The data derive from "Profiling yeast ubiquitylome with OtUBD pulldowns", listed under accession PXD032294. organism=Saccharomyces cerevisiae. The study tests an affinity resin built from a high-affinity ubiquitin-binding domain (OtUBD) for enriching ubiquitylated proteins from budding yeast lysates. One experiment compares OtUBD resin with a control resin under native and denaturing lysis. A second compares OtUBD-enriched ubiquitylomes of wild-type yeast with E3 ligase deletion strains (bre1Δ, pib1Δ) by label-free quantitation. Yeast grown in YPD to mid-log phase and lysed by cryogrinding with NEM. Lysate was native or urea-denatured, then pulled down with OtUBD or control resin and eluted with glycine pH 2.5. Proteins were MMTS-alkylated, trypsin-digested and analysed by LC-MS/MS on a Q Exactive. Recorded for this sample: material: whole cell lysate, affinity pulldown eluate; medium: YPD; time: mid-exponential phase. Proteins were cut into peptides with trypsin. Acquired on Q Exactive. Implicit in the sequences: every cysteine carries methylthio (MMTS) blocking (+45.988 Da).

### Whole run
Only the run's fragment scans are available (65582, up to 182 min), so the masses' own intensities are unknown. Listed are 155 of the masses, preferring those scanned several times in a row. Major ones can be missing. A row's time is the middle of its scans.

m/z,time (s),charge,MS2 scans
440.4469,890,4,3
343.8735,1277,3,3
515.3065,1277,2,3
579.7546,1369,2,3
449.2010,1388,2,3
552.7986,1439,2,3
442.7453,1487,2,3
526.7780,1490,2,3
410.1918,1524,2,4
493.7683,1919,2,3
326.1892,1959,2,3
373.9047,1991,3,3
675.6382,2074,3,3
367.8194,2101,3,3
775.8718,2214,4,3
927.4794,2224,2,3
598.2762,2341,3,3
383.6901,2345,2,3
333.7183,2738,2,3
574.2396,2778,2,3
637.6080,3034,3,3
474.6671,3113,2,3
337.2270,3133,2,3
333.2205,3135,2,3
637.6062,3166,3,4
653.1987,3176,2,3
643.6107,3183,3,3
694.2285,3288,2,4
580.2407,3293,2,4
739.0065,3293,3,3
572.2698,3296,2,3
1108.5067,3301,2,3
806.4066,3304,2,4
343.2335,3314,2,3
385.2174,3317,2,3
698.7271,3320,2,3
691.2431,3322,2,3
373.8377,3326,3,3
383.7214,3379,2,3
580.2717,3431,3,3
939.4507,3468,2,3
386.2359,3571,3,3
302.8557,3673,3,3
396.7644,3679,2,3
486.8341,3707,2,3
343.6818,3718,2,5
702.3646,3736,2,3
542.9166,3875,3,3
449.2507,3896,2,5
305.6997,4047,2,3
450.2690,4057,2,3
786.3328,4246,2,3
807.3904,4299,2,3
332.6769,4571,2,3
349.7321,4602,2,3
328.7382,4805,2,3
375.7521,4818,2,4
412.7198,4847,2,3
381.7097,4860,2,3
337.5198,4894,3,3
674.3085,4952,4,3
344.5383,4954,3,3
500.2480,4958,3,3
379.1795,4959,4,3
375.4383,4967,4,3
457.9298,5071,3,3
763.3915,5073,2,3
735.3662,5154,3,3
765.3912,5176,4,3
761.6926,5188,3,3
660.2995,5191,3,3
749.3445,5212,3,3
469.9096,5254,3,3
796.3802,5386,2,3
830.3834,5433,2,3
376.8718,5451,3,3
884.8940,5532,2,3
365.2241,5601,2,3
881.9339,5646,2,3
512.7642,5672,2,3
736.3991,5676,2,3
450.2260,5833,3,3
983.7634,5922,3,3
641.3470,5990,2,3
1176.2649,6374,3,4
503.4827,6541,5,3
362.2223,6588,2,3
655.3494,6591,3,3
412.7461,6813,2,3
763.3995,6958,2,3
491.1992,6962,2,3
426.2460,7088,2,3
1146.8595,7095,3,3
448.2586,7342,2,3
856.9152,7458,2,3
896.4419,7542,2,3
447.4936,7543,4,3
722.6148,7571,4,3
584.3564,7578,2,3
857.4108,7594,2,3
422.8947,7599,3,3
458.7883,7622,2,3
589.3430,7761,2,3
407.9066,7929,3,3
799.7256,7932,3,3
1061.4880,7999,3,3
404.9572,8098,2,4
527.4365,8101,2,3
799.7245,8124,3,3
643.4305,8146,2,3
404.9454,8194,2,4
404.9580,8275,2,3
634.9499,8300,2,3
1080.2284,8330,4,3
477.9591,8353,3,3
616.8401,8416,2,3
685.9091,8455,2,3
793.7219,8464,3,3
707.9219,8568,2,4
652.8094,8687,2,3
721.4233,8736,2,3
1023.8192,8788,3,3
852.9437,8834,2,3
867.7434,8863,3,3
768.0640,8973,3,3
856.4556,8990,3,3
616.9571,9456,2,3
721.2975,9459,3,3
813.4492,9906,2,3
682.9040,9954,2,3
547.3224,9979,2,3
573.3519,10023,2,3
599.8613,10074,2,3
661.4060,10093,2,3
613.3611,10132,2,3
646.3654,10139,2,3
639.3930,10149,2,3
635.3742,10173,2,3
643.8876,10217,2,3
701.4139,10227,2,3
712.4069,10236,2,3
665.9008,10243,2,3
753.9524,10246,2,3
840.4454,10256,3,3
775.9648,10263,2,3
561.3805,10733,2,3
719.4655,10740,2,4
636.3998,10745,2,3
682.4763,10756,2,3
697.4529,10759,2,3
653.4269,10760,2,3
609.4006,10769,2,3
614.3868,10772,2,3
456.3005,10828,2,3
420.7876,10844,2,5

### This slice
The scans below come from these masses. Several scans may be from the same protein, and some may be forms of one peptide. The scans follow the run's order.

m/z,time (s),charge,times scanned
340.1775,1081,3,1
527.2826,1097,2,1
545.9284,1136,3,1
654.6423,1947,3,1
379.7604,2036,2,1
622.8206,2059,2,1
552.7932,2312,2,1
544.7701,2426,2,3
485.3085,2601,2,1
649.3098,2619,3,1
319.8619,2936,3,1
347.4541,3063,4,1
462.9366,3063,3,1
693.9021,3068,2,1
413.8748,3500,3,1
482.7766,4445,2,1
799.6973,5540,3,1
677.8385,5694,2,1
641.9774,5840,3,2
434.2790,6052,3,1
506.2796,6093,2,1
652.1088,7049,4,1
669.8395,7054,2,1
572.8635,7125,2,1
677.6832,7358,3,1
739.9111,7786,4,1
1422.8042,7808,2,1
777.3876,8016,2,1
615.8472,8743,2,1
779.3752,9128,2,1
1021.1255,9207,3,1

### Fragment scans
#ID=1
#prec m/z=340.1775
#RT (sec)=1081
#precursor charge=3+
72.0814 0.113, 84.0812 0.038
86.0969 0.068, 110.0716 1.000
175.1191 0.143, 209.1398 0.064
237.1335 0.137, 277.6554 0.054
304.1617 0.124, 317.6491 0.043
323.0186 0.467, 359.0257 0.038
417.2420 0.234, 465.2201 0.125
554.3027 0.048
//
Sequences that fit:
1) HVNNHLER (confidence 0.99)
Protein: Fatty acyl-CoA synthetase and RNA processing-associated kinase 1 (FRK1, Q03002)
Peaks accounted for: 175.1191 (y1), 304.1617 (y2), 417.2420 (y3), 554.3027 (y4), 277.6554 (y4++), 237.1335 (b2), 465.2201 (b4), 209.1398 (a2), 72.0814 (imm V), 86.0969 (imm L/I), 110.0716 (imm H)

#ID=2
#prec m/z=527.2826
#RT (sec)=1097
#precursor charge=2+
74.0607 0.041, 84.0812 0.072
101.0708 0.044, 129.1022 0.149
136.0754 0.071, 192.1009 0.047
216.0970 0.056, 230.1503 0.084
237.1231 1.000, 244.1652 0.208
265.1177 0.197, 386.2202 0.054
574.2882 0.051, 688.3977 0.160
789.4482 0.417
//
Sequences that fit:
1) TYTNTTKPK (confidence 0.90)
Protein: Transposon Ty1-BL Gag-Pol polyprotein (TY1B-BL, Q12490) (or a close relative)
Peaks accounted for: 244.1652 (y2), 688.3977 (y6), 789.4482 (y7), 265.1177 (b2), 129.1022 (y1-H2O), 386.2202 (y7-H2O++), 74.0607 (a1), 237.1231 (a2), 216.0970 (int(TN)), 230.1503 (int(TK)), 84.0812 (imm K-NH3), 136.0754 (imm Y)

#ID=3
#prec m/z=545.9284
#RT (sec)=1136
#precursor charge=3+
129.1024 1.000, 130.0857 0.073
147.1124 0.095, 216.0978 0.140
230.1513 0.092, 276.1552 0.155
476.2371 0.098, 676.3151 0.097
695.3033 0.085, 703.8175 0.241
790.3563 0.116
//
Sequences that fit:
1) TKTEEEKNAEAEEK (confidence 0.90)
Protein: Nucleolar complex protein 14 (NOP14, Q99207)
Peaks accounted for: 147.1124 (y1), 276.1552 (y2), 476.2371 (y4), 676.3151 (y6), 790.3563 (y7), 703.8175 (y12++), 230.1513 (b2), 129.1024 (y1-H2O), 130.0857 (y1-NH3), 695.3033 (y12-NH3++)

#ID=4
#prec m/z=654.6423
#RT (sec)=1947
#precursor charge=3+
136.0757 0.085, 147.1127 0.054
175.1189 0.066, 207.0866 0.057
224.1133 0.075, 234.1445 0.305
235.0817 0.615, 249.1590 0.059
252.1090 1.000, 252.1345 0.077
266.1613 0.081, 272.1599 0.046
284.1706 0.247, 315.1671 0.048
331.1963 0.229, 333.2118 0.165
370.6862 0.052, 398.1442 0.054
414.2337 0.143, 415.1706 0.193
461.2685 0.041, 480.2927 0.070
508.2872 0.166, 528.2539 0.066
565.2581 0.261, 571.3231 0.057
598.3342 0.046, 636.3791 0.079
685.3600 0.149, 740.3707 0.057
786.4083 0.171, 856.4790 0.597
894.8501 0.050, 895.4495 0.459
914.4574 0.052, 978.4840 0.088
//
Sequences that fit:
1) NHYITASNM[+15.9949]QTSHQVSK (confidence 0.99)
Protein: Fatty acyl-CoA synthetase and RNA processing-associated kinase 1 (FRK1, Q03002)
Peaks accounted for: 147.1127 (y1), 234.1445 (y2), 333.2118 (y3), 461.2685 (y4), 598.3342 (y5), 685.3600 (y6), 786.4083 (y7), 914.4574 (y8), 252.1090 (b2), 415.1706 (b3), 528.2539 (b4), 235.0817 (b2-NH3), 398.1442 (b3-NH3), 224.1133 (a2), 136.0757 (imm Y)
Likely also present: KADVPPPSADPSK, 2+, precursor 654.84. Ions: 315.1671 (b3), 331.1963 (y3), 414.2337 (b4), 895.4495 (y9), 978.4840 (b10)

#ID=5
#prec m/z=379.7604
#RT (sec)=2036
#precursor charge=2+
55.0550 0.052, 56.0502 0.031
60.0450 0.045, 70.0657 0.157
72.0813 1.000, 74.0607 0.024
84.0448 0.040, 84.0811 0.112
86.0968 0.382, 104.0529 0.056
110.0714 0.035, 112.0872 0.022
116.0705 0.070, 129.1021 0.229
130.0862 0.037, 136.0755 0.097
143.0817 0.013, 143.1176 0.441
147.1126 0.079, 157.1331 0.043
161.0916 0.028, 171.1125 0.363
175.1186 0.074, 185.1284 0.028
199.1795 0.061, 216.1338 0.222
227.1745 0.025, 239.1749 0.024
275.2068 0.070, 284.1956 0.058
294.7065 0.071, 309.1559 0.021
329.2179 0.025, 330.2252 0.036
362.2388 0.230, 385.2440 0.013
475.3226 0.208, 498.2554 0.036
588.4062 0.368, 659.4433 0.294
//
Sequences that fit:
1) VALISKK (confidence 0.99)
Protein: Small ribosomal subunit protein uS3 (RPS3, P05750)
Peaks accounted for: 147.1126 (y1), 275.2068 (y2), 362.2388 (y3), 475.3226 (y4), 588.4062 (y5), 294.7065 (y5++), 659.4433 (y6), 330.2252 (y6++), 171.1125 (b2), 284.1956 (b3), 129.1021 (y1-H2O), 130.0862 (y1-NH3), 143.1176 (a2), 157.1331 (int(AL-CO)), 185.1284 (int(AL)), 199.1795 (int(LI-CO)), 216.1338 (int(SK)), 227.1745 (int(LI)), 329.2179 (int(ISK)), 385.2440 (int(ALIS)), 60.0450 (imm S), 72.0813 (imm V), 84.0811 (imm K-NH3), 86.0968 (imm L/I)

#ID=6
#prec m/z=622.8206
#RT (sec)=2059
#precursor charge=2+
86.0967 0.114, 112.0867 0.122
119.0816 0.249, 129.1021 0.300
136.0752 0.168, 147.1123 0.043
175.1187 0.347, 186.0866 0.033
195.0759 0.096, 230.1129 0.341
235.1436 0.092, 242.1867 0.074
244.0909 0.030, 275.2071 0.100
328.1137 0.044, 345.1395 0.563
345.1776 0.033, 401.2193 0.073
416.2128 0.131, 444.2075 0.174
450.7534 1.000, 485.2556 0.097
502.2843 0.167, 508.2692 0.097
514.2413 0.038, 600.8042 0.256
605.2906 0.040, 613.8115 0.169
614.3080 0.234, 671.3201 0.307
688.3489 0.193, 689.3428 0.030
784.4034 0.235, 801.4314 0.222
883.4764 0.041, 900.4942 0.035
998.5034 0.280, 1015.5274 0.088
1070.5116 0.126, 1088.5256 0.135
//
Sequences that fit:
1) TQDVLGENGRR (confidence 0.99)
Protein: Small ribosomal subunit protein uS3 (RPS3, P05750)
Peaks accounted for: 175.1187 (y1), 502.2843 (y4), 688.3489 (y6), 801.4314 (y7), 401.2193 (y7++), 900.4942 (y8), 450.7534 (y8++), 1015.5274 (y9), 508.2692 (y9++), 230.1129 (b2), 345.1395 (b3), 444.2075 (b4), 614.3080 (b6), 1070.5116 (b10), 485.2556 (y4-NH3), 671.3201 (y6-NH3), 784.4034 (y7-NH3), 883.4764 (y8-NH3), 998.5034 (y9-NH3), 328.1137 (b3-NH3), 416.2128 (a4), 613.8115 (precursor-H2O++), 244.0909 (int(QD)), 86.0967 (imm L/I), 112.0867 (imm R-NH3)

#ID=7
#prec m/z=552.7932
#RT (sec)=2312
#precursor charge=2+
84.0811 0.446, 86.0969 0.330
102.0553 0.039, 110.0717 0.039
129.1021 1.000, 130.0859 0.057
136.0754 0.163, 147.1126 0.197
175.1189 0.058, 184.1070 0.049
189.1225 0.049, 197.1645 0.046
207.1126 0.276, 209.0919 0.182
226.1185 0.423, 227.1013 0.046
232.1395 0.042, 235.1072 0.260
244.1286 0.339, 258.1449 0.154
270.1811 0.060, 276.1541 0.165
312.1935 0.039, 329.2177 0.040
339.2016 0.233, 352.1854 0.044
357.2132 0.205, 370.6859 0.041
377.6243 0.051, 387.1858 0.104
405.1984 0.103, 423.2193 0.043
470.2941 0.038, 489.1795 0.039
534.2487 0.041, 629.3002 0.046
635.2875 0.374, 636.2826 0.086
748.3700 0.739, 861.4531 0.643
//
Sequences that fit:
1) DKLLTEEEK (confidence 0.99)
Protein: Nucleolar complex protein 14 (NOP14, Q99207)
Peaks accounted for: 147.1126 (y1), 276.1541 (y2), 405.1984 (y3), 635.2875 (y5), 748.3700 (y6), 861.4531 (y7), 244.1286 (b2), 357.2132 (b3), 470.2941 (b4), 129.1021 (y1-H2O), 130.0859 (y1-NH3), 258.1449 (y2-H2O), 387.1858 (y3-H2O), 226.1185 (b2-H2O), 227.1013 (b2-NH3), 339.2016 (b3-H2O), 329.2177 (a3), 489.1795 (int(TEEE)), 84.0811 (imm K-NH3), 86.0969 (imm L/I), 102.0553 (imm E)

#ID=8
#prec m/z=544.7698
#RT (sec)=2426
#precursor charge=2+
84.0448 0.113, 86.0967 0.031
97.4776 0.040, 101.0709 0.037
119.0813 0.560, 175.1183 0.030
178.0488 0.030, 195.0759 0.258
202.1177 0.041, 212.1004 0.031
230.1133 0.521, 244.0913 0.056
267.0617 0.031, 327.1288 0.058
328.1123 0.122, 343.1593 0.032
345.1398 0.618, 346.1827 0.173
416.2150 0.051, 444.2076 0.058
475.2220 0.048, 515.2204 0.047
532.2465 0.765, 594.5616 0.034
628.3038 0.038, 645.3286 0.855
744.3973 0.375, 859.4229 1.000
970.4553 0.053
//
Relative to scan 6, the neutral mass is about 156.10 Da lighter. Shared peaks include that scan's b2, b3, b4 and y1. Moved by the same mass: scan 6's y4 to 346.1827 (y3 here), y6 to 532.2465 (y5 here), y7 to 645.3286 (y6 here), y8 to 744.3973 (y7 here), y9 to 859.4229 (y8 here).
Sequences that fit:
1) TQDVLGENGR (confidence 0.99)
Protein: Small ribosomal subunit protein uS3 (RPS3, P05750)
Peaks accounted for: 175.1183 (y1), 346.1827 (y3), 475.2220 (y4), 532.2465 (y5), 645.3286 (y6), 744.3973 (y7), 859.4229 (y8), 230.1133 (b2), 345.1398 (b3), 444.2076 (b4), 515.2204 (y5-NH3), 628.3038 (y6-NH3), 970.4553 (y9-NH3), 212.1004 (b2-H2O), 327.1288 (b3-H2O), 328.1123 (b3-NH3), 202.1177 (a2), 416.2150 (a4), 244.0913 (int(QD)), 343.1593 (int(QDV)), 84.0448 (imm E-H2O), 86.0967 (imm L/I), 101.0709 (imm Q)

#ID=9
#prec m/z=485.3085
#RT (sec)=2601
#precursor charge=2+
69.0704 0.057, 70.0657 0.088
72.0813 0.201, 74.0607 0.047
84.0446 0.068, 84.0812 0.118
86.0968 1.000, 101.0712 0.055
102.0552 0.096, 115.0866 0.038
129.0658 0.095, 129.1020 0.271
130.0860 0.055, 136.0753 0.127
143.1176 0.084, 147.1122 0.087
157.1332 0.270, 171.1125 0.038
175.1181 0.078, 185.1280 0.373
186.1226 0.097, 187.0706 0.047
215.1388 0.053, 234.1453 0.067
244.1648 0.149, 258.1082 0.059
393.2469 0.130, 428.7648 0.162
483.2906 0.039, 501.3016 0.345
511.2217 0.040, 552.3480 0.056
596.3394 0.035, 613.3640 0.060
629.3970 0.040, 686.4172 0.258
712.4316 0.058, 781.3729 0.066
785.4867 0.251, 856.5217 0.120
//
Sequences that fit:
1) IAVGKPGISK (confidence 0.99)
Protein: Nucleolar complex protein 14 (NOP14, Q99207)
Peaks accounted for: 147.1122 (y1), 234.1453 (y2), 501.3016 (y5), 629.3970 (y6), 686.4172 (y7), 785.4867 (y8), 393.2469 (y8++), 856.5217 (y9), 428.7648 (y9++), 185.1280 (b2), 129.1020 (y1-H2O), 130.0860 (y1-NH3), 483.2906 (y5-H2O), 157.1332 (a2), 143.1176 (int(AV-CO)), 171.1125 (int(AV)), 186.1226 (int(GK)), 70.0657 (imm P), 72.0813 (imm V), 84.0812 (imm K-NH3), 86.0968 (imm L/I)

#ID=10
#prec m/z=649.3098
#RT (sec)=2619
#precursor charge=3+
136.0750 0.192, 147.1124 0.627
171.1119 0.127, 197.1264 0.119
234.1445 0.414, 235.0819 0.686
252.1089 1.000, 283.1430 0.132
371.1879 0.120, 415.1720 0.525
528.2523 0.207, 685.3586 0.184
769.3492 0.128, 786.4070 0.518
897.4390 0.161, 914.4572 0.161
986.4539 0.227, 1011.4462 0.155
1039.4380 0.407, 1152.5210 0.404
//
Relative to scan 4, this peptide measures about 16.00 Da lighter. Recurring here: that scan's b2, b3, b4, y1, y2, y6, y7 and y8.
Sequences that fit:
1) NHYITASNMQTSHQVSK (confidence 0.99)
Protein: Fatty acyl-CoA synthetase and RNA processing-associated kinase 1 (FRK1, Q03002)
Peaks accounted for: 147.1124 (y1), 234.1445 (y2), 685.3586 (y6), 786.4070 (y7), 914.4572 (y8), 252.1089 (b2), 415.1720 (b3), 528.2523 (b4), 897.4390 (y8-NH3), 235.0819 (b2-NH3), 769.3492 (b7-H2O), 136.0750 (imm Y)

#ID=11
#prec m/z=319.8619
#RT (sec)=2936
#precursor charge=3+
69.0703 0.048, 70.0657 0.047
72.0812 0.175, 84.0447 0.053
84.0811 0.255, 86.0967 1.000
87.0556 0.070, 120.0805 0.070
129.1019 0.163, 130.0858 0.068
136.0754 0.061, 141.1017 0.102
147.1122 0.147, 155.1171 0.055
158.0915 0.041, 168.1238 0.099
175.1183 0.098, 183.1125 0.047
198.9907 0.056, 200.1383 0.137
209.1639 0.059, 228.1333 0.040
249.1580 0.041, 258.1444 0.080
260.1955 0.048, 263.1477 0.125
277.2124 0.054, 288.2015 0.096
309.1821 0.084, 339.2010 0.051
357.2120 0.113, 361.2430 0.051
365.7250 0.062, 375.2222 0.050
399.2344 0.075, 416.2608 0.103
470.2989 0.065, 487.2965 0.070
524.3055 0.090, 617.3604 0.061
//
Sequences that fit:
1) NILNKVEK (confidence 0.99)
Protein: Nucleolar complex protein 14 (NOP14, Q99207)
Peaks accounted for: 147.1122 (y1), 375.2222 (y3), 617.3604 (y5), 309.1821 (y5++), 365.7250 (y6++), 228.1333 (b2), 129.1019 (y1-H2O), 130.0858 (y1-NH3), 258.1444 (y2-H2O), 357.2120 (y3-H2O), 87.0556 (a1), 200.1383 (a2), 72.0812 (imm V), 84.0447 (imm E-H2O), 84.0811 (imm K-NH3), 86.0967 (imm L/I)

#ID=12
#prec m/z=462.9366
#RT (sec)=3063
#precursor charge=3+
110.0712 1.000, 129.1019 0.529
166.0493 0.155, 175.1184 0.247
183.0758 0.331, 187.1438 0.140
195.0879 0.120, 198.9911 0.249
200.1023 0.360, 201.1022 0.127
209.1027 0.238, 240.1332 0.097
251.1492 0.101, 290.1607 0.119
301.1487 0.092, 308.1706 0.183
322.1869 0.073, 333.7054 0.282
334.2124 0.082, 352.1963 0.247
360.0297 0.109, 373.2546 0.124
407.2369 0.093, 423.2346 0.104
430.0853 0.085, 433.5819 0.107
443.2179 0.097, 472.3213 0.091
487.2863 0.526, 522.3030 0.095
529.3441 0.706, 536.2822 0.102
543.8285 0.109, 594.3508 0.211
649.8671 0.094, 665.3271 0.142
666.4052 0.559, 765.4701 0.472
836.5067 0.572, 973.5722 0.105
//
Sequences that fit:
1) AQTLHAVHGVVVR (confidence 0.99)
Protein: Uncharacterized membrane protein YDR090C (YDR090C, Q03193)
Peaks accounted for: 175.1184 (y1), 373.2546 (y3), 472.3213 (y4), 529.3441 (y5), 666.4052 (y6), 333.7054 (y6++), 765.4701 (y7), 836.5067 (y8), 973.5722 (y9), 487.2863 (y9++), 543.8285 (y10++), 594.3508 (y11++), 200.1023 (b2), 301.1487 (b3), 649.8671 (y12-NH3++), 183.0758 (b2-NH3), 352.1963 (b7-H2O++), 195.0879 (int(HG)), 209.1027 (int(HA)), 251.1492 (int(LH)), 308.1706 (int(HAV)), 322.1869 (int(LHA)), 423.2346 (int(TLHA)), 110.0712 (imm H)

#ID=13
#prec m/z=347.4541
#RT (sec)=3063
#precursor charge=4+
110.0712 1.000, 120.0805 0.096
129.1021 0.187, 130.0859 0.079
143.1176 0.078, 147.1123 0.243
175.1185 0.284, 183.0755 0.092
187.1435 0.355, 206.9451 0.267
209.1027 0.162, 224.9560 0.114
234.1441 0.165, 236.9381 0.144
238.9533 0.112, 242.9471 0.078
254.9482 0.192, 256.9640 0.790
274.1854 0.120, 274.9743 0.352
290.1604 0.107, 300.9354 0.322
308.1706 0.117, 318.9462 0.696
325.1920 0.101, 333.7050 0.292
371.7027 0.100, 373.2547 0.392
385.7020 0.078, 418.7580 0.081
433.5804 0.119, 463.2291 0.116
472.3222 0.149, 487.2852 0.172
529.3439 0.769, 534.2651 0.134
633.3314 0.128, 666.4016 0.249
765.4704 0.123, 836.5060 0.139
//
The same neutral mass as scan 12, at another charge and at about the same time. Recurring here: that scan's y3, y4, y5, y6, y6++, y7, y8 and y9++.
Sequences that fit:
1) AQTLHAVHGVVVR (confidence 0.99)
Protein: Uncharacterized membrane protein YDR090C (YDR090C, Q03193)
Peaks accounted for: 175.1185 (y1), 274.1854 (y2), 373.2547 (y3), 472.3222 (y4), 529.3439 (y5), 666.4016 (y6), 333.7050 (y6++), 765.4704 (y7), 836.5060 (y8), 418.7580 (y8++), 487.2852 (y9++), 325.1920 (y9+++), 183.0755 (b2-NH3), 534.2651 (b5-NH3), 209.1027 (int(HA)), 308.1706 (int(HAV)), 110.0712 (imm H)

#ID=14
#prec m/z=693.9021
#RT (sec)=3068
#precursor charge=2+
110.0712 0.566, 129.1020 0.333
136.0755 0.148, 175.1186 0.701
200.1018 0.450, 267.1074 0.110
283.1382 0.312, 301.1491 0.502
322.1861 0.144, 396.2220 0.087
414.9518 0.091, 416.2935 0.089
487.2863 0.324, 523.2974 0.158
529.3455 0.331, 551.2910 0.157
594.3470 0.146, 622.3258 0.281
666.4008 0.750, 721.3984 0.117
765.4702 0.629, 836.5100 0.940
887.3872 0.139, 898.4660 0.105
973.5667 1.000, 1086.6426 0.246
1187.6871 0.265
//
The same neutral mass as scan 12, at another charge and at about the same time. The peaks in common include that scan's y1, y5, y6, y7, y8, y9, y9++ and y11++.
Sequences that fit:
1) AQTLHAVHGVVVR (confidence 0.99)
Protein: Uncharacterized membrane protein YDR090C (YDR090C, Q03193)
Peaks accounted for: 175.1186 (y1), 529.3455 (y5), 666.4008 (y6), 765.4702 (y7), 836.5100 (y8), 973.5667 (y9), 487.2863 (y9++), 1086.6426 (y10), 1187.6871 (y11), 594.3470 (y11++), 200.1018 (b2), 301.1491 (b3), 551.2910 (b5), 622.3258 (b6), 721.3984 (b7), 283.1382 (b3-H2O), 396.2220 (b4-H2O), 523.2974 (a5), 322.1861 (int(LHA)), 110.0712 (imm H)

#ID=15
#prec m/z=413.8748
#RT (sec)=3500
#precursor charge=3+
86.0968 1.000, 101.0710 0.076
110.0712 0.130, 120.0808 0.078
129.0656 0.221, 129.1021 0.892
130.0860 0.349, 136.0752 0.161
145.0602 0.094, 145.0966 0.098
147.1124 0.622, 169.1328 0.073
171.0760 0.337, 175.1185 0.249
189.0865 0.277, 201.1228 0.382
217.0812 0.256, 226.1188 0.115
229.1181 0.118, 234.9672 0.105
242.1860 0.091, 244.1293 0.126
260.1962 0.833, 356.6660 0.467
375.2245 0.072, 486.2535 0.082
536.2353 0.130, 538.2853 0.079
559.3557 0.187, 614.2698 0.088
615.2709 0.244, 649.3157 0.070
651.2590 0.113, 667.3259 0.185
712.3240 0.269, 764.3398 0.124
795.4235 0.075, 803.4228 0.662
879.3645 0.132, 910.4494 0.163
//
Sequences that fit:
1) TDLDKEYDIK (confidence 0.99)
Protein: Nucleolar complex protein 14 (NOP14, Q99207)
Peaks accounted for: 147.1124 (y1), 260.1962 (y2), 375.2245 (y3), 538.2853 (y4), 667.3259 (y5), 795.4235 (y6), 910.4494 (y7), 217.0812 (b2), 129.1021 (y1-H2O), 130.0860 (y1-NH3), 242.1860 (y2-H2O), 649.3157 (y5-H2O), 189.0865 (a2), 201.1228 (int(DL-CO)), 229.1181 (int(DL)), 244.1293 (int(DK)), 486.2535 (int(LDKE)), 536.2353 (int(DKEY)), 86.0968 (imm L/I), 136.0752 (imm Y)

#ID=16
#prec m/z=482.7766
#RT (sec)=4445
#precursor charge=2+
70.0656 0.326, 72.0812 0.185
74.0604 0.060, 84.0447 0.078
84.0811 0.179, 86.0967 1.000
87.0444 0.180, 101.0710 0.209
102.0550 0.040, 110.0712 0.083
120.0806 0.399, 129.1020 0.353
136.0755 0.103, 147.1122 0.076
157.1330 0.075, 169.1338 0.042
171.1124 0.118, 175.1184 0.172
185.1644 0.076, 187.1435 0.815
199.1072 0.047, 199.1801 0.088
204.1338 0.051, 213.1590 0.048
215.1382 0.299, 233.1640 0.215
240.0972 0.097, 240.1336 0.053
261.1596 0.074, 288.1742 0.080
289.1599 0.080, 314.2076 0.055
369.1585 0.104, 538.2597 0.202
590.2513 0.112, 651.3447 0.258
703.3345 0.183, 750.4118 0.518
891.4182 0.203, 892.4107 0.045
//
Sequences that fit:
1) TIVLYAER (confidence 0.95)
Protein: Small ribosomal subunit protein uS3 (RPS3, P05750)
Peaks accounted for: 175.1184 (y1), 538.2597 (y4), 651.3447 (y5), 750.4118 (y6), 215.1382 (b2), 314.2076 (b3), 74.0604 (a1), 187.1435 (a2), 185.1644 (int(IV-CO)), 213.1590 (int(IV)), 72.0812 (imm V), 84.0447 (imm E-H2O), 86.0967 (imm L/I), 102.0550 (imm E), 136.0755 (imm Y)

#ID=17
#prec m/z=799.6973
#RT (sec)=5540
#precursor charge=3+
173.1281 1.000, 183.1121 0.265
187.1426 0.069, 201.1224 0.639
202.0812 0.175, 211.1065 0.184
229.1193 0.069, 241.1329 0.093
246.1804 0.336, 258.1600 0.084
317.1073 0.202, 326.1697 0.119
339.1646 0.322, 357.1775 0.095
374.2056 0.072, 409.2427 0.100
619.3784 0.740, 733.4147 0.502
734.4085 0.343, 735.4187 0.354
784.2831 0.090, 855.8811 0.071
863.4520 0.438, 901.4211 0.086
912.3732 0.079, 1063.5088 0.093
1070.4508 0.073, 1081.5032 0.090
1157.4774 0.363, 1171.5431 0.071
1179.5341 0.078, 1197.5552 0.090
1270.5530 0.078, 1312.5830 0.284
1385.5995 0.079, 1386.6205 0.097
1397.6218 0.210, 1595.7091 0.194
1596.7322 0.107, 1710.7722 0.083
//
Sequences that fit:
1) EVQTTQDPLDISASKTEECEK (confidence 0.99)
Protein: Transposon Ty1-BL Gag-Pol polyprotein (TY1B-BL, Q12490) (or a close relative)
Peaks accounted for: 784.2831 (y6), 912.3732 (y7), 1070.4508 (y9), 1157.4774 (y10), 1270.5530 (y11), 1385.5995 (y12), 1595.7091 (y14), 1710.7722 (y15), 855.8811 (y15++), 229.1193 (b2), 357.1775 (b3), 211.1065 (b2-H2O), 339.1646 (b3-H2O), 201.1224 (a2), 326.1697 (int(DPL)), 374.2056 (int(SASK))

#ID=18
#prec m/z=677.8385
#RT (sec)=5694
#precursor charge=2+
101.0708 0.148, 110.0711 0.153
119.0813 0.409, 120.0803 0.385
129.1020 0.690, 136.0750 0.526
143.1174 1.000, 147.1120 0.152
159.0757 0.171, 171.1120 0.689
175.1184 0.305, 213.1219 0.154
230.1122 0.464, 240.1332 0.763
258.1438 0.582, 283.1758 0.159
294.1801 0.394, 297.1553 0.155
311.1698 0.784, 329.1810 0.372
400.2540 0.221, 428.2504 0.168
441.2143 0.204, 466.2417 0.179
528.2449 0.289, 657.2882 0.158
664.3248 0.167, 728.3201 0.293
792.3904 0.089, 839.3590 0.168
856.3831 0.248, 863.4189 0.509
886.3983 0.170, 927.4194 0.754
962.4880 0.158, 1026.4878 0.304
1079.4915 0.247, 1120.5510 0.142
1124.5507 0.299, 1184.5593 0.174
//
Sequences that fit:
1) GLSAVAQAESM[+15.9949]KF (confidence 0.99)
Protein: Small ribosomal subunit protein uS3 (RPS3, P05750)
Peaks accounted for: 294.1801 (y2), 441.2143 (y3), 528.2449 (y4), 657.2882 (y5), 728.3201 (y6), 856.3831 (y7), 927.4194 (y8), 1026.4878 (y9), 1184.5593 (y11), 171.1120 (b2), 258.1438 (b3), 329.1810 (b4), 428.2504 (b5), 664.3248 (y6-CH4SO), 792.3904 (y7-CH4SO), 839.3590 (y7-NH3), 863.4189 (y8-CH4SO), 962.4880 (y9-CH4SO), 1120.5510 (y11-CH4SO), 240.1332 (b3-H2O), 311.1698 (b4-H2O), 143.1174 (a2), 400.2540 (a5), 159.0757 (int(SA)), 101.0708 (imm Q), 120.0803 (imm F)

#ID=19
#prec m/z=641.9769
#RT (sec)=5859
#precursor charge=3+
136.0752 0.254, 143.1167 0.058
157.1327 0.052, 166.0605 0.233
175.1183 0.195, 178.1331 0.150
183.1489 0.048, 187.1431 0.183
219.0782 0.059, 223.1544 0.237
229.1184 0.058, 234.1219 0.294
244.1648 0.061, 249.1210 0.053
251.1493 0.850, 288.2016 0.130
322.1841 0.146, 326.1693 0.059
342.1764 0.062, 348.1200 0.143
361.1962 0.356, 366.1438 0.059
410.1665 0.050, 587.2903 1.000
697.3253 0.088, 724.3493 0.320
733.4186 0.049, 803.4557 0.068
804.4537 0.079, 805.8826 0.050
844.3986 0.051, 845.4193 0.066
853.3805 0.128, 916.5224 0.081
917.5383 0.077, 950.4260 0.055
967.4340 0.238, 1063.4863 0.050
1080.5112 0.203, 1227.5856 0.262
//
Sequences that fit:
1) LHAM[+15.9949]EVFLNEHPEWR (confidence 0.99)
Protein: Alpha,alpha-trehalose-phosphate synthase [UDP-forming] 56 kDa subunit (TPS1, Q00764)
Peaks accounted for: 175.1183 (y1), 361.1962 (y2), 587.2903 (y4), 724.3493 (y5), 967.4340 (y7), 1080.5112 (y8), 1227.5856 (y9), 251.1493 (b2), 322.1841 (b3), 697.3253 (b6), 844.3986 (b7), 1063.4863 (y8-NH3), 223.1544 (a2), 219.0782 (int(AM[+15.9949])), 229.1184 (int(EV)), 348.1200 (int(AM[+15.9949]E))

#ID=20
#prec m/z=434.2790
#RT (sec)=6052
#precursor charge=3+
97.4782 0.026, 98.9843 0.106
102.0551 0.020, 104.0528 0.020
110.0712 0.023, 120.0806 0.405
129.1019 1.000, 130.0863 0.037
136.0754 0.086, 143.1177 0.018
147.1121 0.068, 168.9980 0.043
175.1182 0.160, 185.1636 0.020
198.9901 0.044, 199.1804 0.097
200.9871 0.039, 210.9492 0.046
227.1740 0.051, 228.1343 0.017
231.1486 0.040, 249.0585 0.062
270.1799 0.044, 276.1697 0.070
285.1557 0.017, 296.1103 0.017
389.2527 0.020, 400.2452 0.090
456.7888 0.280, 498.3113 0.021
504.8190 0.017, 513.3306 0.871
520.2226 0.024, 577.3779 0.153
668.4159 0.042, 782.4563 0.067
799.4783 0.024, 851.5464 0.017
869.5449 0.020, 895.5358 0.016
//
Sequences that fit:
1) FKLLNGLAIRR (confidence 0.99)
Protein: Small ribosomal subunit protein uS3 (RPS3, P05750)
Peaks accounted for: 175.1182 (y1), 400.2452 (y7++), 456.7888 (y8++), 513.3306 (y9++), 577.3779 (y10++), 276.1697 (b2), 389.2527 (b3), 498.3113 (y4-NH3), 668.4159 (y6-NH3), 782.4563 (y7-NH3), 895.5358 (y8-NH3), 504.8190 (y9-NH3++), 199.1804 (int(LL-CO)), 227.1740 (int(LL)), 228.1343 (int(LN)), 285.1557 (int(LNG)), 120.0806 (imm F)

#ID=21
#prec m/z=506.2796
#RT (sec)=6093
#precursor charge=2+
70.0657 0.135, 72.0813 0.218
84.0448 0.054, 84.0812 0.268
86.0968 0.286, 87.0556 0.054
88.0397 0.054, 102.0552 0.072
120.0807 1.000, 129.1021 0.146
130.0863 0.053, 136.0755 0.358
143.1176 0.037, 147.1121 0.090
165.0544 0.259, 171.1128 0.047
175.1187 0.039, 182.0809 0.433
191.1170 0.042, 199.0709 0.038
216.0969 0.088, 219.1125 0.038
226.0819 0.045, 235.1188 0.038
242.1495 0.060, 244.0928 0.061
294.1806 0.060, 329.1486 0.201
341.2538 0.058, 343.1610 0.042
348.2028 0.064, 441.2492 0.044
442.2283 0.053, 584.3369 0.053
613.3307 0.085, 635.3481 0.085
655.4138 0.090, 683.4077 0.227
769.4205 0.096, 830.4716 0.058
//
Sequences that fit:
1) KLVADGVFY (confidence 0.98)
Protein: Small ribosomal subunit protein uS3 (RPS3, P05750)
Peaks accounted for: 182.0809 (y1), 329.1486 (y2), 341.2538 (b3), 584.3369 (b6), 683.4077 (b7), 830.4716 (b8), 655.4138 (a7), 143.1176 (int(VA-CO)), 171.1128 (int(VA)), 244.0928 (int(ADG)), 343.1610 (int(VADG)), 72.0813 (imm V), 84.0812 (imm K-NH3), 86.0968 (imm L/I), 88.0397 (imm D), 120.0807 (imm F), 136.0755 (imm Y)

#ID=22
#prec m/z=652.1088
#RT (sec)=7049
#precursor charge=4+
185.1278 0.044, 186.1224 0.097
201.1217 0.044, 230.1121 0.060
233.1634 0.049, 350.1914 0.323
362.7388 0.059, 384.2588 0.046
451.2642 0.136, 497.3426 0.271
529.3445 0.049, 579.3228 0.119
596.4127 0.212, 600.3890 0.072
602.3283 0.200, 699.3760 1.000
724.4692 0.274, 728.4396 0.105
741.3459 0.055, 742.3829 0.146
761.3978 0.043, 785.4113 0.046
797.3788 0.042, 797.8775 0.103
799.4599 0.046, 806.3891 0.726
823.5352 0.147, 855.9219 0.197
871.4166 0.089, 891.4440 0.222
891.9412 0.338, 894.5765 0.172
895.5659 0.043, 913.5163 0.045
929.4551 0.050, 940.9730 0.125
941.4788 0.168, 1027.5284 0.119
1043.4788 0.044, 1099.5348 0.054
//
Sequences that fit:
1) GKVVLVQVAVPSRGDVEEYQYLR with an M+1 precursor (confidence 0.99)
Protein: Alpha,alpha-trehalose-phosphate synthase [UDP-forming] 56 kDa subunit (TPS1, Q00764)
Peaks accounted for: 451.2642 (y3), 579.3228 (y4), 742.3829 (y5), 1099.5348 (y8), 806.3891 (y13++), 855.9219 (y14++), 891.4440 (y15++), 940.9730 (y16++), 186.1224 (b2), 384.2588 (b4), 497.3426 (b5), 596.4127 (b6), 724.4692 (b7), 362.7388 (b7++), 823.5352 (b8), 894.5765 (b9), 797.3788 (y13-H2O++), 797.8775 (y13-NH3++), 891.9412 (y15++ iso1), 941.4788 (y16++ iso1)

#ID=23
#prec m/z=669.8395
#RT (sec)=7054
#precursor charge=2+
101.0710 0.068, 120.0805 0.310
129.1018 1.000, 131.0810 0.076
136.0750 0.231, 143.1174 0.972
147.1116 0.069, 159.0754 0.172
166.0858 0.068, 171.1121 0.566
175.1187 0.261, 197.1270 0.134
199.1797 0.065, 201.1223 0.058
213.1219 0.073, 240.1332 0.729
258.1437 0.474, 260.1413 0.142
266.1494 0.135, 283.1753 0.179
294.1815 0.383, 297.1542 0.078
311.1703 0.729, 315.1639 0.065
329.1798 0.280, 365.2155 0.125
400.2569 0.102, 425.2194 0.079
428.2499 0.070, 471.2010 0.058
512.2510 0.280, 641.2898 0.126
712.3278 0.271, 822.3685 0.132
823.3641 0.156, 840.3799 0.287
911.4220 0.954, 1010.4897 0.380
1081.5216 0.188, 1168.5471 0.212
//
Compared with scan 18, this peptide measures about 16.00 Da lighter. Shared peaks include that scan's b2, b3, b4, b5 and y2. Shifted by that mass: scan 18's y3 to 425.2194, y4 to 512.2510, y5 to 641.2898, y6 to 712.3278, y7 to 840.3799.
Sequences that fit:
1) GLSAVAQAESMKF (confidence 0.99)
Protein: Small ribosomal subunit protein uS3 (RPS3, P05750)
Peaks accounted for: 166.0858 (y1), 294.1815 (y2), 425.2194 (y3), 512.2510 (y4), 641.2898 (y5), 712.3278 (y6), 840.3799 (y7), 911.4220 (y8), 1010.4897 (y9), 1081.5216 (y10), 1168.5471 (y11), 171.1121 (b2), 258.1437 (b3), 329.1798 (b4), 428.2499 (b5), 822.3685 (y7-H2O), 823.3641 (y7-NH3), 240.1332 (b3-H2O), 311.1703 (b4-H2O), 143.1174 (a2), 131.0810 (int(SA-CO)), 159.0754 (int(SA)), 201.1223 (int(LS)), 260.1413 (int(MK)), 101.0710 (imm Q), 120.0805 (imm F)

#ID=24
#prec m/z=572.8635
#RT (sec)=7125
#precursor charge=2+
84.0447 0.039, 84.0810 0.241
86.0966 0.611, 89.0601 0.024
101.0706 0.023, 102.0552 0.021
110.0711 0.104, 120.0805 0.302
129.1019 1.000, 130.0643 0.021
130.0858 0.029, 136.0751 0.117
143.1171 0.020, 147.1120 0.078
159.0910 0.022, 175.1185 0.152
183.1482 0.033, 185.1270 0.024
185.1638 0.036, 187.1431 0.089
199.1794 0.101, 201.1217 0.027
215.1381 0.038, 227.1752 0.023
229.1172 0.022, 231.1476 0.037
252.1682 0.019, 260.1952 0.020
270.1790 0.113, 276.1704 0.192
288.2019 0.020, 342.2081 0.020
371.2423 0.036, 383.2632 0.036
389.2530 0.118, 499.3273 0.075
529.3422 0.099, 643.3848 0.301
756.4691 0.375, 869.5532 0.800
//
Against scan 20, this peptide measures about 156.10 Da lighter. Shared peaks include scan 20's b2, b3 and y1. Shifted by that mass, divided by the ion's charge: scan 20's y10++ to 499.3273 (y9++ here).
Sequences that fit:
1) FKLLNGLAIR (confidence 0.99)
Protein: Small ribosomal subunit protein uS3 (RPS3, P05750)
Peaks accounted for: 175.1185 (y1), 288.2019 (y2), 529.3422 (y5), 643.3848 (y6), 756.4691 (y7), 869.5532 (y8), 499.3273 (y9++), 276.1704 (b2), 389.2530 (b3), 342.2081 (y3-NH3), 371.2423 (b3-H2O), 185.1270 (int(LA)), 199.1794 (int(LL-CO)), 227.1752 (int(LL)), 84.0810 (imm K-NH3), 86.0966 (imm L/I), 120.0805 (imm F)

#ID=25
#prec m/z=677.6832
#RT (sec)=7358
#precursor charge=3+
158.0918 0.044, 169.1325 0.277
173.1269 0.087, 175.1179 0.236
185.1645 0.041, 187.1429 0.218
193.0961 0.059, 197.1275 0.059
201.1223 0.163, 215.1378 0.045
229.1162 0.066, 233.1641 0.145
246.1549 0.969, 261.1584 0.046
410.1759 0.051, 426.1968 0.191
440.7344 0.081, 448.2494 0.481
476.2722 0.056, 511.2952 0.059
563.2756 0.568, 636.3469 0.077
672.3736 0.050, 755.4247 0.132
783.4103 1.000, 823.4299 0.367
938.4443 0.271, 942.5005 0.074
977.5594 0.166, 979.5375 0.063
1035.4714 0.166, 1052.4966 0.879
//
Sequences that fit:
1) FLIHSGQPVNDFIDTATR (confidence 0.99)
Protein: Small ribosomal subunit protein uS3 (RPS3, P05750)
Peaks accounted for: 175.1179 (y1), 448.2494 (y4), 563.2756 (y5), 823.4299 (y7), 938.4443 (y8), 1052.4966 (y9), 261.1584 (b2), 511.2952 (b4), 783.4103 (b7), 440.7344 (b8++), 979.5375 (b9), 158.0918 (y1-NH3), 1035.4714 (y9-NH3), 233.1641 (a2), 169.1325 (int(PV-CO)), 197.1275 (int(PV)), 201.1223 (int(ID-CO)), 229.1162 (int(ID)), 410.1759 (int(HSGQ)), 426.1968 (int(PVND))

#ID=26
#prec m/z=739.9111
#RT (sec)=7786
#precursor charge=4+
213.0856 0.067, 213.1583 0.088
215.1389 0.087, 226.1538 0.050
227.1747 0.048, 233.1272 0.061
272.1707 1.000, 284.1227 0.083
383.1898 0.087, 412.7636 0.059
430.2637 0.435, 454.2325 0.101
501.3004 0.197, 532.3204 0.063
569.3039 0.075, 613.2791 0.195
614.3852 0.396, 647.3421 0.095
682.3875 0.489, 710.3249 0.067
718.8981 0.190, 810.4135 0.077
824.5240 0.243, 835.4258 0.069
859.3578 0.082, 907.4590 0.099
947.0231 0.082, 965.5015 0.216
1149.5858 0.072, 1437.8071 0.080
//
Sequences that fit:
1) TGPK[+114.0429]ALPDAVTIIEPKEEEPILAPSVK (confidence 0.35)
2) something unlisted (confidence 0.65)
Protein: Small ribosomal subunit protein uS3 (RPS3, P05750), if the peptide is right
Peaks accounted for: 430.2637 (y4), 501.3004 (y5), 614.3852 (y6), 824.5240 (y8), 412.7636 (y8++), 718.8981 (y13++), 947.0231 (y17++), 569.3039 (b5), 682.3875 (b6), 965.5015 (b9), 213.0856 (int(PD)), 215.1389 (int(TI)), 226.1538 (int(PK)), 227.1747 (int(II)), 284.1227 (int(PDA)), 383.1898 (int(PDAV)), 613.2791 (int(PKEEE))

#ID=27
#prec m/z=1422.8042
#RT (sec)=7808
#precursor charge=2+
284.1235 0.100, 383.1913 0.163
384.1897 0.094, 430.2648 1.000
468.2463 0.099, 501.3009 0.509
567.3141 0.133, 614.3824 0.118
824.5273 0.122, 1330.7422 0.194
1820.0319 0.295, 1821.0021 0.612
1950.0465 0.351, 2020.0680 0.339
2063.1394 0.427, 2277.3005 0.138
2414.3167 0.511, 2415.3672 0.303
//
Sequences that fit:
1) TGPKALPDAVTIIEPKEEEPILAPSVK with an M+2 precursor (confidence 0.60)
2) something unlisted (confidence 0.40)
Protein: Small ribosomal subunit protein uS3 (RPS3, P05750), if the peptide is right
Peaks accounted for: 430.2648 (y4), 501.3009 (y5), 614.3824 (y6), 824.5273 (y8), 2063.1394 (y19), 284.1235 (int(PDA)), 383.1913 (int(PDAV))

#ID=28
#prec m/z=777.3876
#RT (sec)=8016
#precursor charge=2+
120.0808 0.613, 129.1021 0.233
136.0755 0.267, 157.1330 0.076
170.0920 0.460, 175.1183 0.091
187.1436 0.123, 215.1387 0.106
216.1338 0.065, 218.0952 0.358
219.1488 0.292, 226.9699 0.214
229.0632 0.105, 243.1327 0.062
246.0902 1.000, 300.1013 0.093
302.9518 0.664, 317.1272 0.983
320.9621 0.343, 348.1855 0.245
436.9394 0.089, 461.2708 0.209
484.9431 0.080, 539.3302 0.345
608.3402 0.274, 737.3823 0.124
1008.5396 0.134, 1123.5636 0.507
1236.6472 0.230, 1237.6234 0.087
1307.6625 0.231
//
Sequences that fit: no peptide assigned

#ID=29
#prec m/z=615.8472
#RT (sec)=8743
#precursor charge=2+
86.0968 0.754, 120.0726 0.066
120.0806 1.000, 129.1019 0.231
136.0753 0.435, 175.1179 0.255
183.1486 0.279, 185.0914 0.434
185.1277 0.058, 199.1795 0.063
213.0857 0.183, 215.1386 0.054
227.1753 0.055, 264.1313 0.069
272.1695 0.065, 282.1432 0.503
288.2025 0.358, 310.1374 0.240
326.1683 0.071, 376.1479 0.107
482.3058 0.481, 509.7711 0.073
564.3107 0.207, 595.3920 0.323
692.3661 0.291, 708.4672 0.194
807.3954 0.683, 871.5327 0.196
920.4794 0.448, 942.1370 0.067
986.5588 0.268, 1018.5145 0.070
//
Sequences that fit:
1) FPDYILPIPR (confidence 0.99)
Protein: Fatty acyl-CoA synthetase and RNA processing-associated kinase 1 (FRK1, Q03002)
Peaks accounted for: 175.1179 (y1), 272.1695 (y2), 482.3058 (y4), 595.3920 (y5), 708.4672 (y6), 871.5327 (y7), 986.5588 (y8), 185.0914 (int(PD-CO)), 199.1795 (int(IL-CO)), 213.0857 (int(PD)), 227.1753 (int(IL)), 376.1479 (int(PDY)), 86.0968 (imm L/I), 120.0806 (imm F), 136.0753 (imm Y)

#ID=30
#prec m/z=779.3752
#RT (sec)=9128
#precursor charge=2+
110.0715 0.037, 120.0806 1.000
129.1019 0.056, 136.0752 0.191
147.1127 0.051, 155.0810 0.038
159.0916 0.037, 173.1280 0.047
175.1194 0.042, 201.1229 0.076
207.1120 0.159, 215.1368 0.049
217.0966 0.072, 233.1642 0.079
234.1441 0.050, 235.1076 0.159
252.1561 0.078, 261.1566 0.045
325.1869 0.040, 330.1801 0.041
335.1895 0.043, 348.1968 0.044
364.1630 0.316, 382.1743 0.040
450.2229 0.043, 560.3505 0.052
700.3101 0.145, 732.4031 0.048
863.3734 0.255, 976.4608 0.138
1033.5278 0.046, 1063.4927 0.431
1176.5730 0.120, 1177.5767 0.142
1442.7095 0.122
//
Sequences that fit:
1) FSFLSLYSYDTSK (confidence 0.99)
Protein: Fatty acyl-CoA synthetase and RNA processing-associated kinase 1 (FRK1, Q03002)
Peaks accounted for: 147.1127 (y1), 234.1441 (y2), 335.1895 (y3), 450.2229 (y4), 700.3101 (y6), 863.3734 (y7), 976.4608 (y8), 1063.4927 (y9), 1176.5730 (y10), 235.1076 (b2), 382.1743 (b3), 129.1019 (y1-H2O), 217.0966 (b2-H2O), 364.1630 (b3-H2O), 207.1120 (a2), 173.1280 (int(LS-CO)), 201.1229 (int(LS)), 233.1642 (int(FL-CO)), 261.1566 (int(FL)), 120.0806 (imm F), 136.0752 (imm Y), 1177.5767 (y10 iso1)

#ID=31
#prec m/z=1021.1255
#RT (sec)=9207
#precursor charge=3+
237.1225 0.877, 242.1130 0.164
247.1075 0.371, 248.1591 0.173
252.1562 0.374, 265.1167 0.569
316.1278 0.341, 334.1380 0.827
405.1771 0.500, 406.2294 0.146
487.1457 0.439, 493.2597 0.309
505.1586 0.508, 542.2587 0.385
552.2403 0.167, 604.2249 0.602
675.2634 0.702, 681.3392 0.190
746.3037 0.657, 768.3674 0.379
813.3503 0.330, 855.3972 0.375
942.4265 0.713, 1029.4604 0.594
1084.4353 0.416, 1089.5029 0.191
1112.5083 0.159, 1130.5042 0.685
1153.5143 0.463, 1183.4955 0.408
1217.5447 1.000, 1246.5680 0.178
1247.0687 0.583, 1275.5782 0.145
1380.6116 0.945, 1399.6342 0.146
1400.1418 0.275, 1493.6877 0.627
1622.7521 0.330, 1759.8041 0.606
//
Sequences that fit:
1) YTSAFWGENFVHELYSTSSSSTSSSATK (confidence 0.99)
Protein: Alpha,alpha-trehalose-phosphate synthase [UDP-forming] 56 kDa subunit (TPS1, Q00764)
Peaks accounted for: 248.1591 (y2), 406.2294 (y4), 493.2597 (y5), 681.3392 (y7), 768.3674 (y8), 855.3972 (y9), 942.4265 (y10), 1029.4604 (y11), 1130.5042 (y12), 1217.5447 (y13), 1380.6116 (y14), 1493.6877 (y15), 1622.7521 (y16), 1759.8041 (y17), 1153.5143 (y22++), 1246.5680 (y23++), 265.1167 (b2), 813.3503 (b7), 1112.5083 (y12-H2O), 247.1075 (b2-H2O), 334.1380 (b3-H2O), 405.1771 (b4-H2O), 552.2403 (b5-H2O), 237.1225 (a2)

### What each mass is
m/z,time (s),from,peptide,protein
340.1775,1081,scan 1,HVNNHLER,FRK1
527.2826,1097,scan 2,TYTNTTKPK,TY1B-BL (or a close relative)
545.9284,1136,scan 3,TKTEEEKNAEAEEK,NOP14
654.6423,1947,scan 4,NHYITASNM[+15.9949]QTSHQVSK,FRK1
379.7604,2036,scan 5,VALISKK,RPS3
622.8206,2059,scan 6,TQDVLGENGRR,RPS3
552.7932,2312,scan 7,DKLLTEEEK,NOP14
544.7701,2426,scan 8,TQDVLGENGR,RPS3
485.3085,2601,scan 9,IAVGKPGISK,NOP14
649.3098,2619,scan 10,NHYITASNMQTSHQVSK,FRK1
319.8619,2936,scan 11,NILNKVEK,NOP14
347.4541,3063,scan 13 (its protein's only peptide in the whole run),AQTLHAVHGVVVR,YDR090C (rests on one peptide)
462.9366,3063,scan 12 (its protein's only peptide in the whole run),AQTLHAVHGVVVR,YDR090C (rests on one peptide)
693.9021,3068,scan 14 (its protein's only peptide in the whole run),AQTLHAVHGVVVR,YDR090C (rests on one peptide)
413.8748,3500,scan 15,TDLDKEYDIK,NOP14
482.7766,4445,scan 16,TIVLYAER,RPS3
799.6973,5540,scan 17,EVQTTQDPLDISASKTEECEK,TY1B-BL (or a close relative)
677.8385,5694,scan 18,GLSAVAQAESM[+15.9949]KF,RPS3
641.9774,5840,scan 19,LHAM[+15.9949]EVFLNEHPEWR,TPS1
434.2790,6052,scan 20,FKLLNGLAIRR,RPS3
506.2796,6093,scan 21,KLVADGVFY,RPS3
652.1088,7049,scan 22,GKVVLVQVAVPSRGDVEEYQYLR with an M+1 precursor,TPS1
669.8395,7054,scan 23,GLSAVAQAESMKF,RPS3
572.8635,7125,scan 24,FKLLNGLAIR,RPS3
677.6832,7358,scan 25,FLIHSGQPVNDFIDTATR,RPS3
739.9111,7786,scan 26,TGPK[+114.0429]ALPDAVTIIEPKEEEPILAPSVK (only a guess),"RPS3, if the peptide is right"
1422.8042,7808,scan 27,TGPKALPDAVTIIEPKEEEPILAPSVK with an M+2 precursor (uncertain),"RPS3, if the peptide is right"
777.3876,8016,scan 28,unlabelled,-
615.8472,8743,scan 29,FPDYILPIPR,FRK1
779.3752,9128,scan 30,FSFLSLYSYDTSK,FRK1
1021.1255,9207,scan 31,YTSAFWGENFVHELYSTSSSSTSSSATK,TPS1

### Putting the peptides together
- Scans 1, 4, 10, 29 and 30: 4 peptides of Fatty acyl-CoA synthetase and RNA processing-associated kinase 1 (FRK1, Q03002). These scans cover residues 278-287, 721-728, 740-752 and 785-801 of its 865 residues.
- Scans 2 and 17: 2 peptides of Transposon Ty1-BL Gag-Pol polyprotein (TY1B-BL, Q12490). These scans cover residues 25-45 and 373-381 of its 1755 residues. Each could also come from a close relative.
- Scans 3, 7, 9, 11 and 15: 5 peptides of Nucleolar complex protein 14 (NOP14, Q99207). These scans cover residues 79-88, 121-129, 264-273, 289-302 and 683-690 of its 810 residues.
- Scans 5, 6, 8, 16, 18, 20, 21, 23, 24 and 25: 9 peptides of Small ribosomal subunit protein uS3 (RPS3, P05750). These scans cover residues 2-8, 10-18, 55-65, 83-90, 95-117 and 156-173 of its 240 residues. Scans 26 and 27 may belong here too.
- Scans 19, 22 and 31: 3 peptides of Alpha,alpha-trehalose-phosphate synthase [UDP-forming] 56 kDa subunit (TPS1, Q00764). These scans cover residues 304-341 and 467-494 of its 495 residues.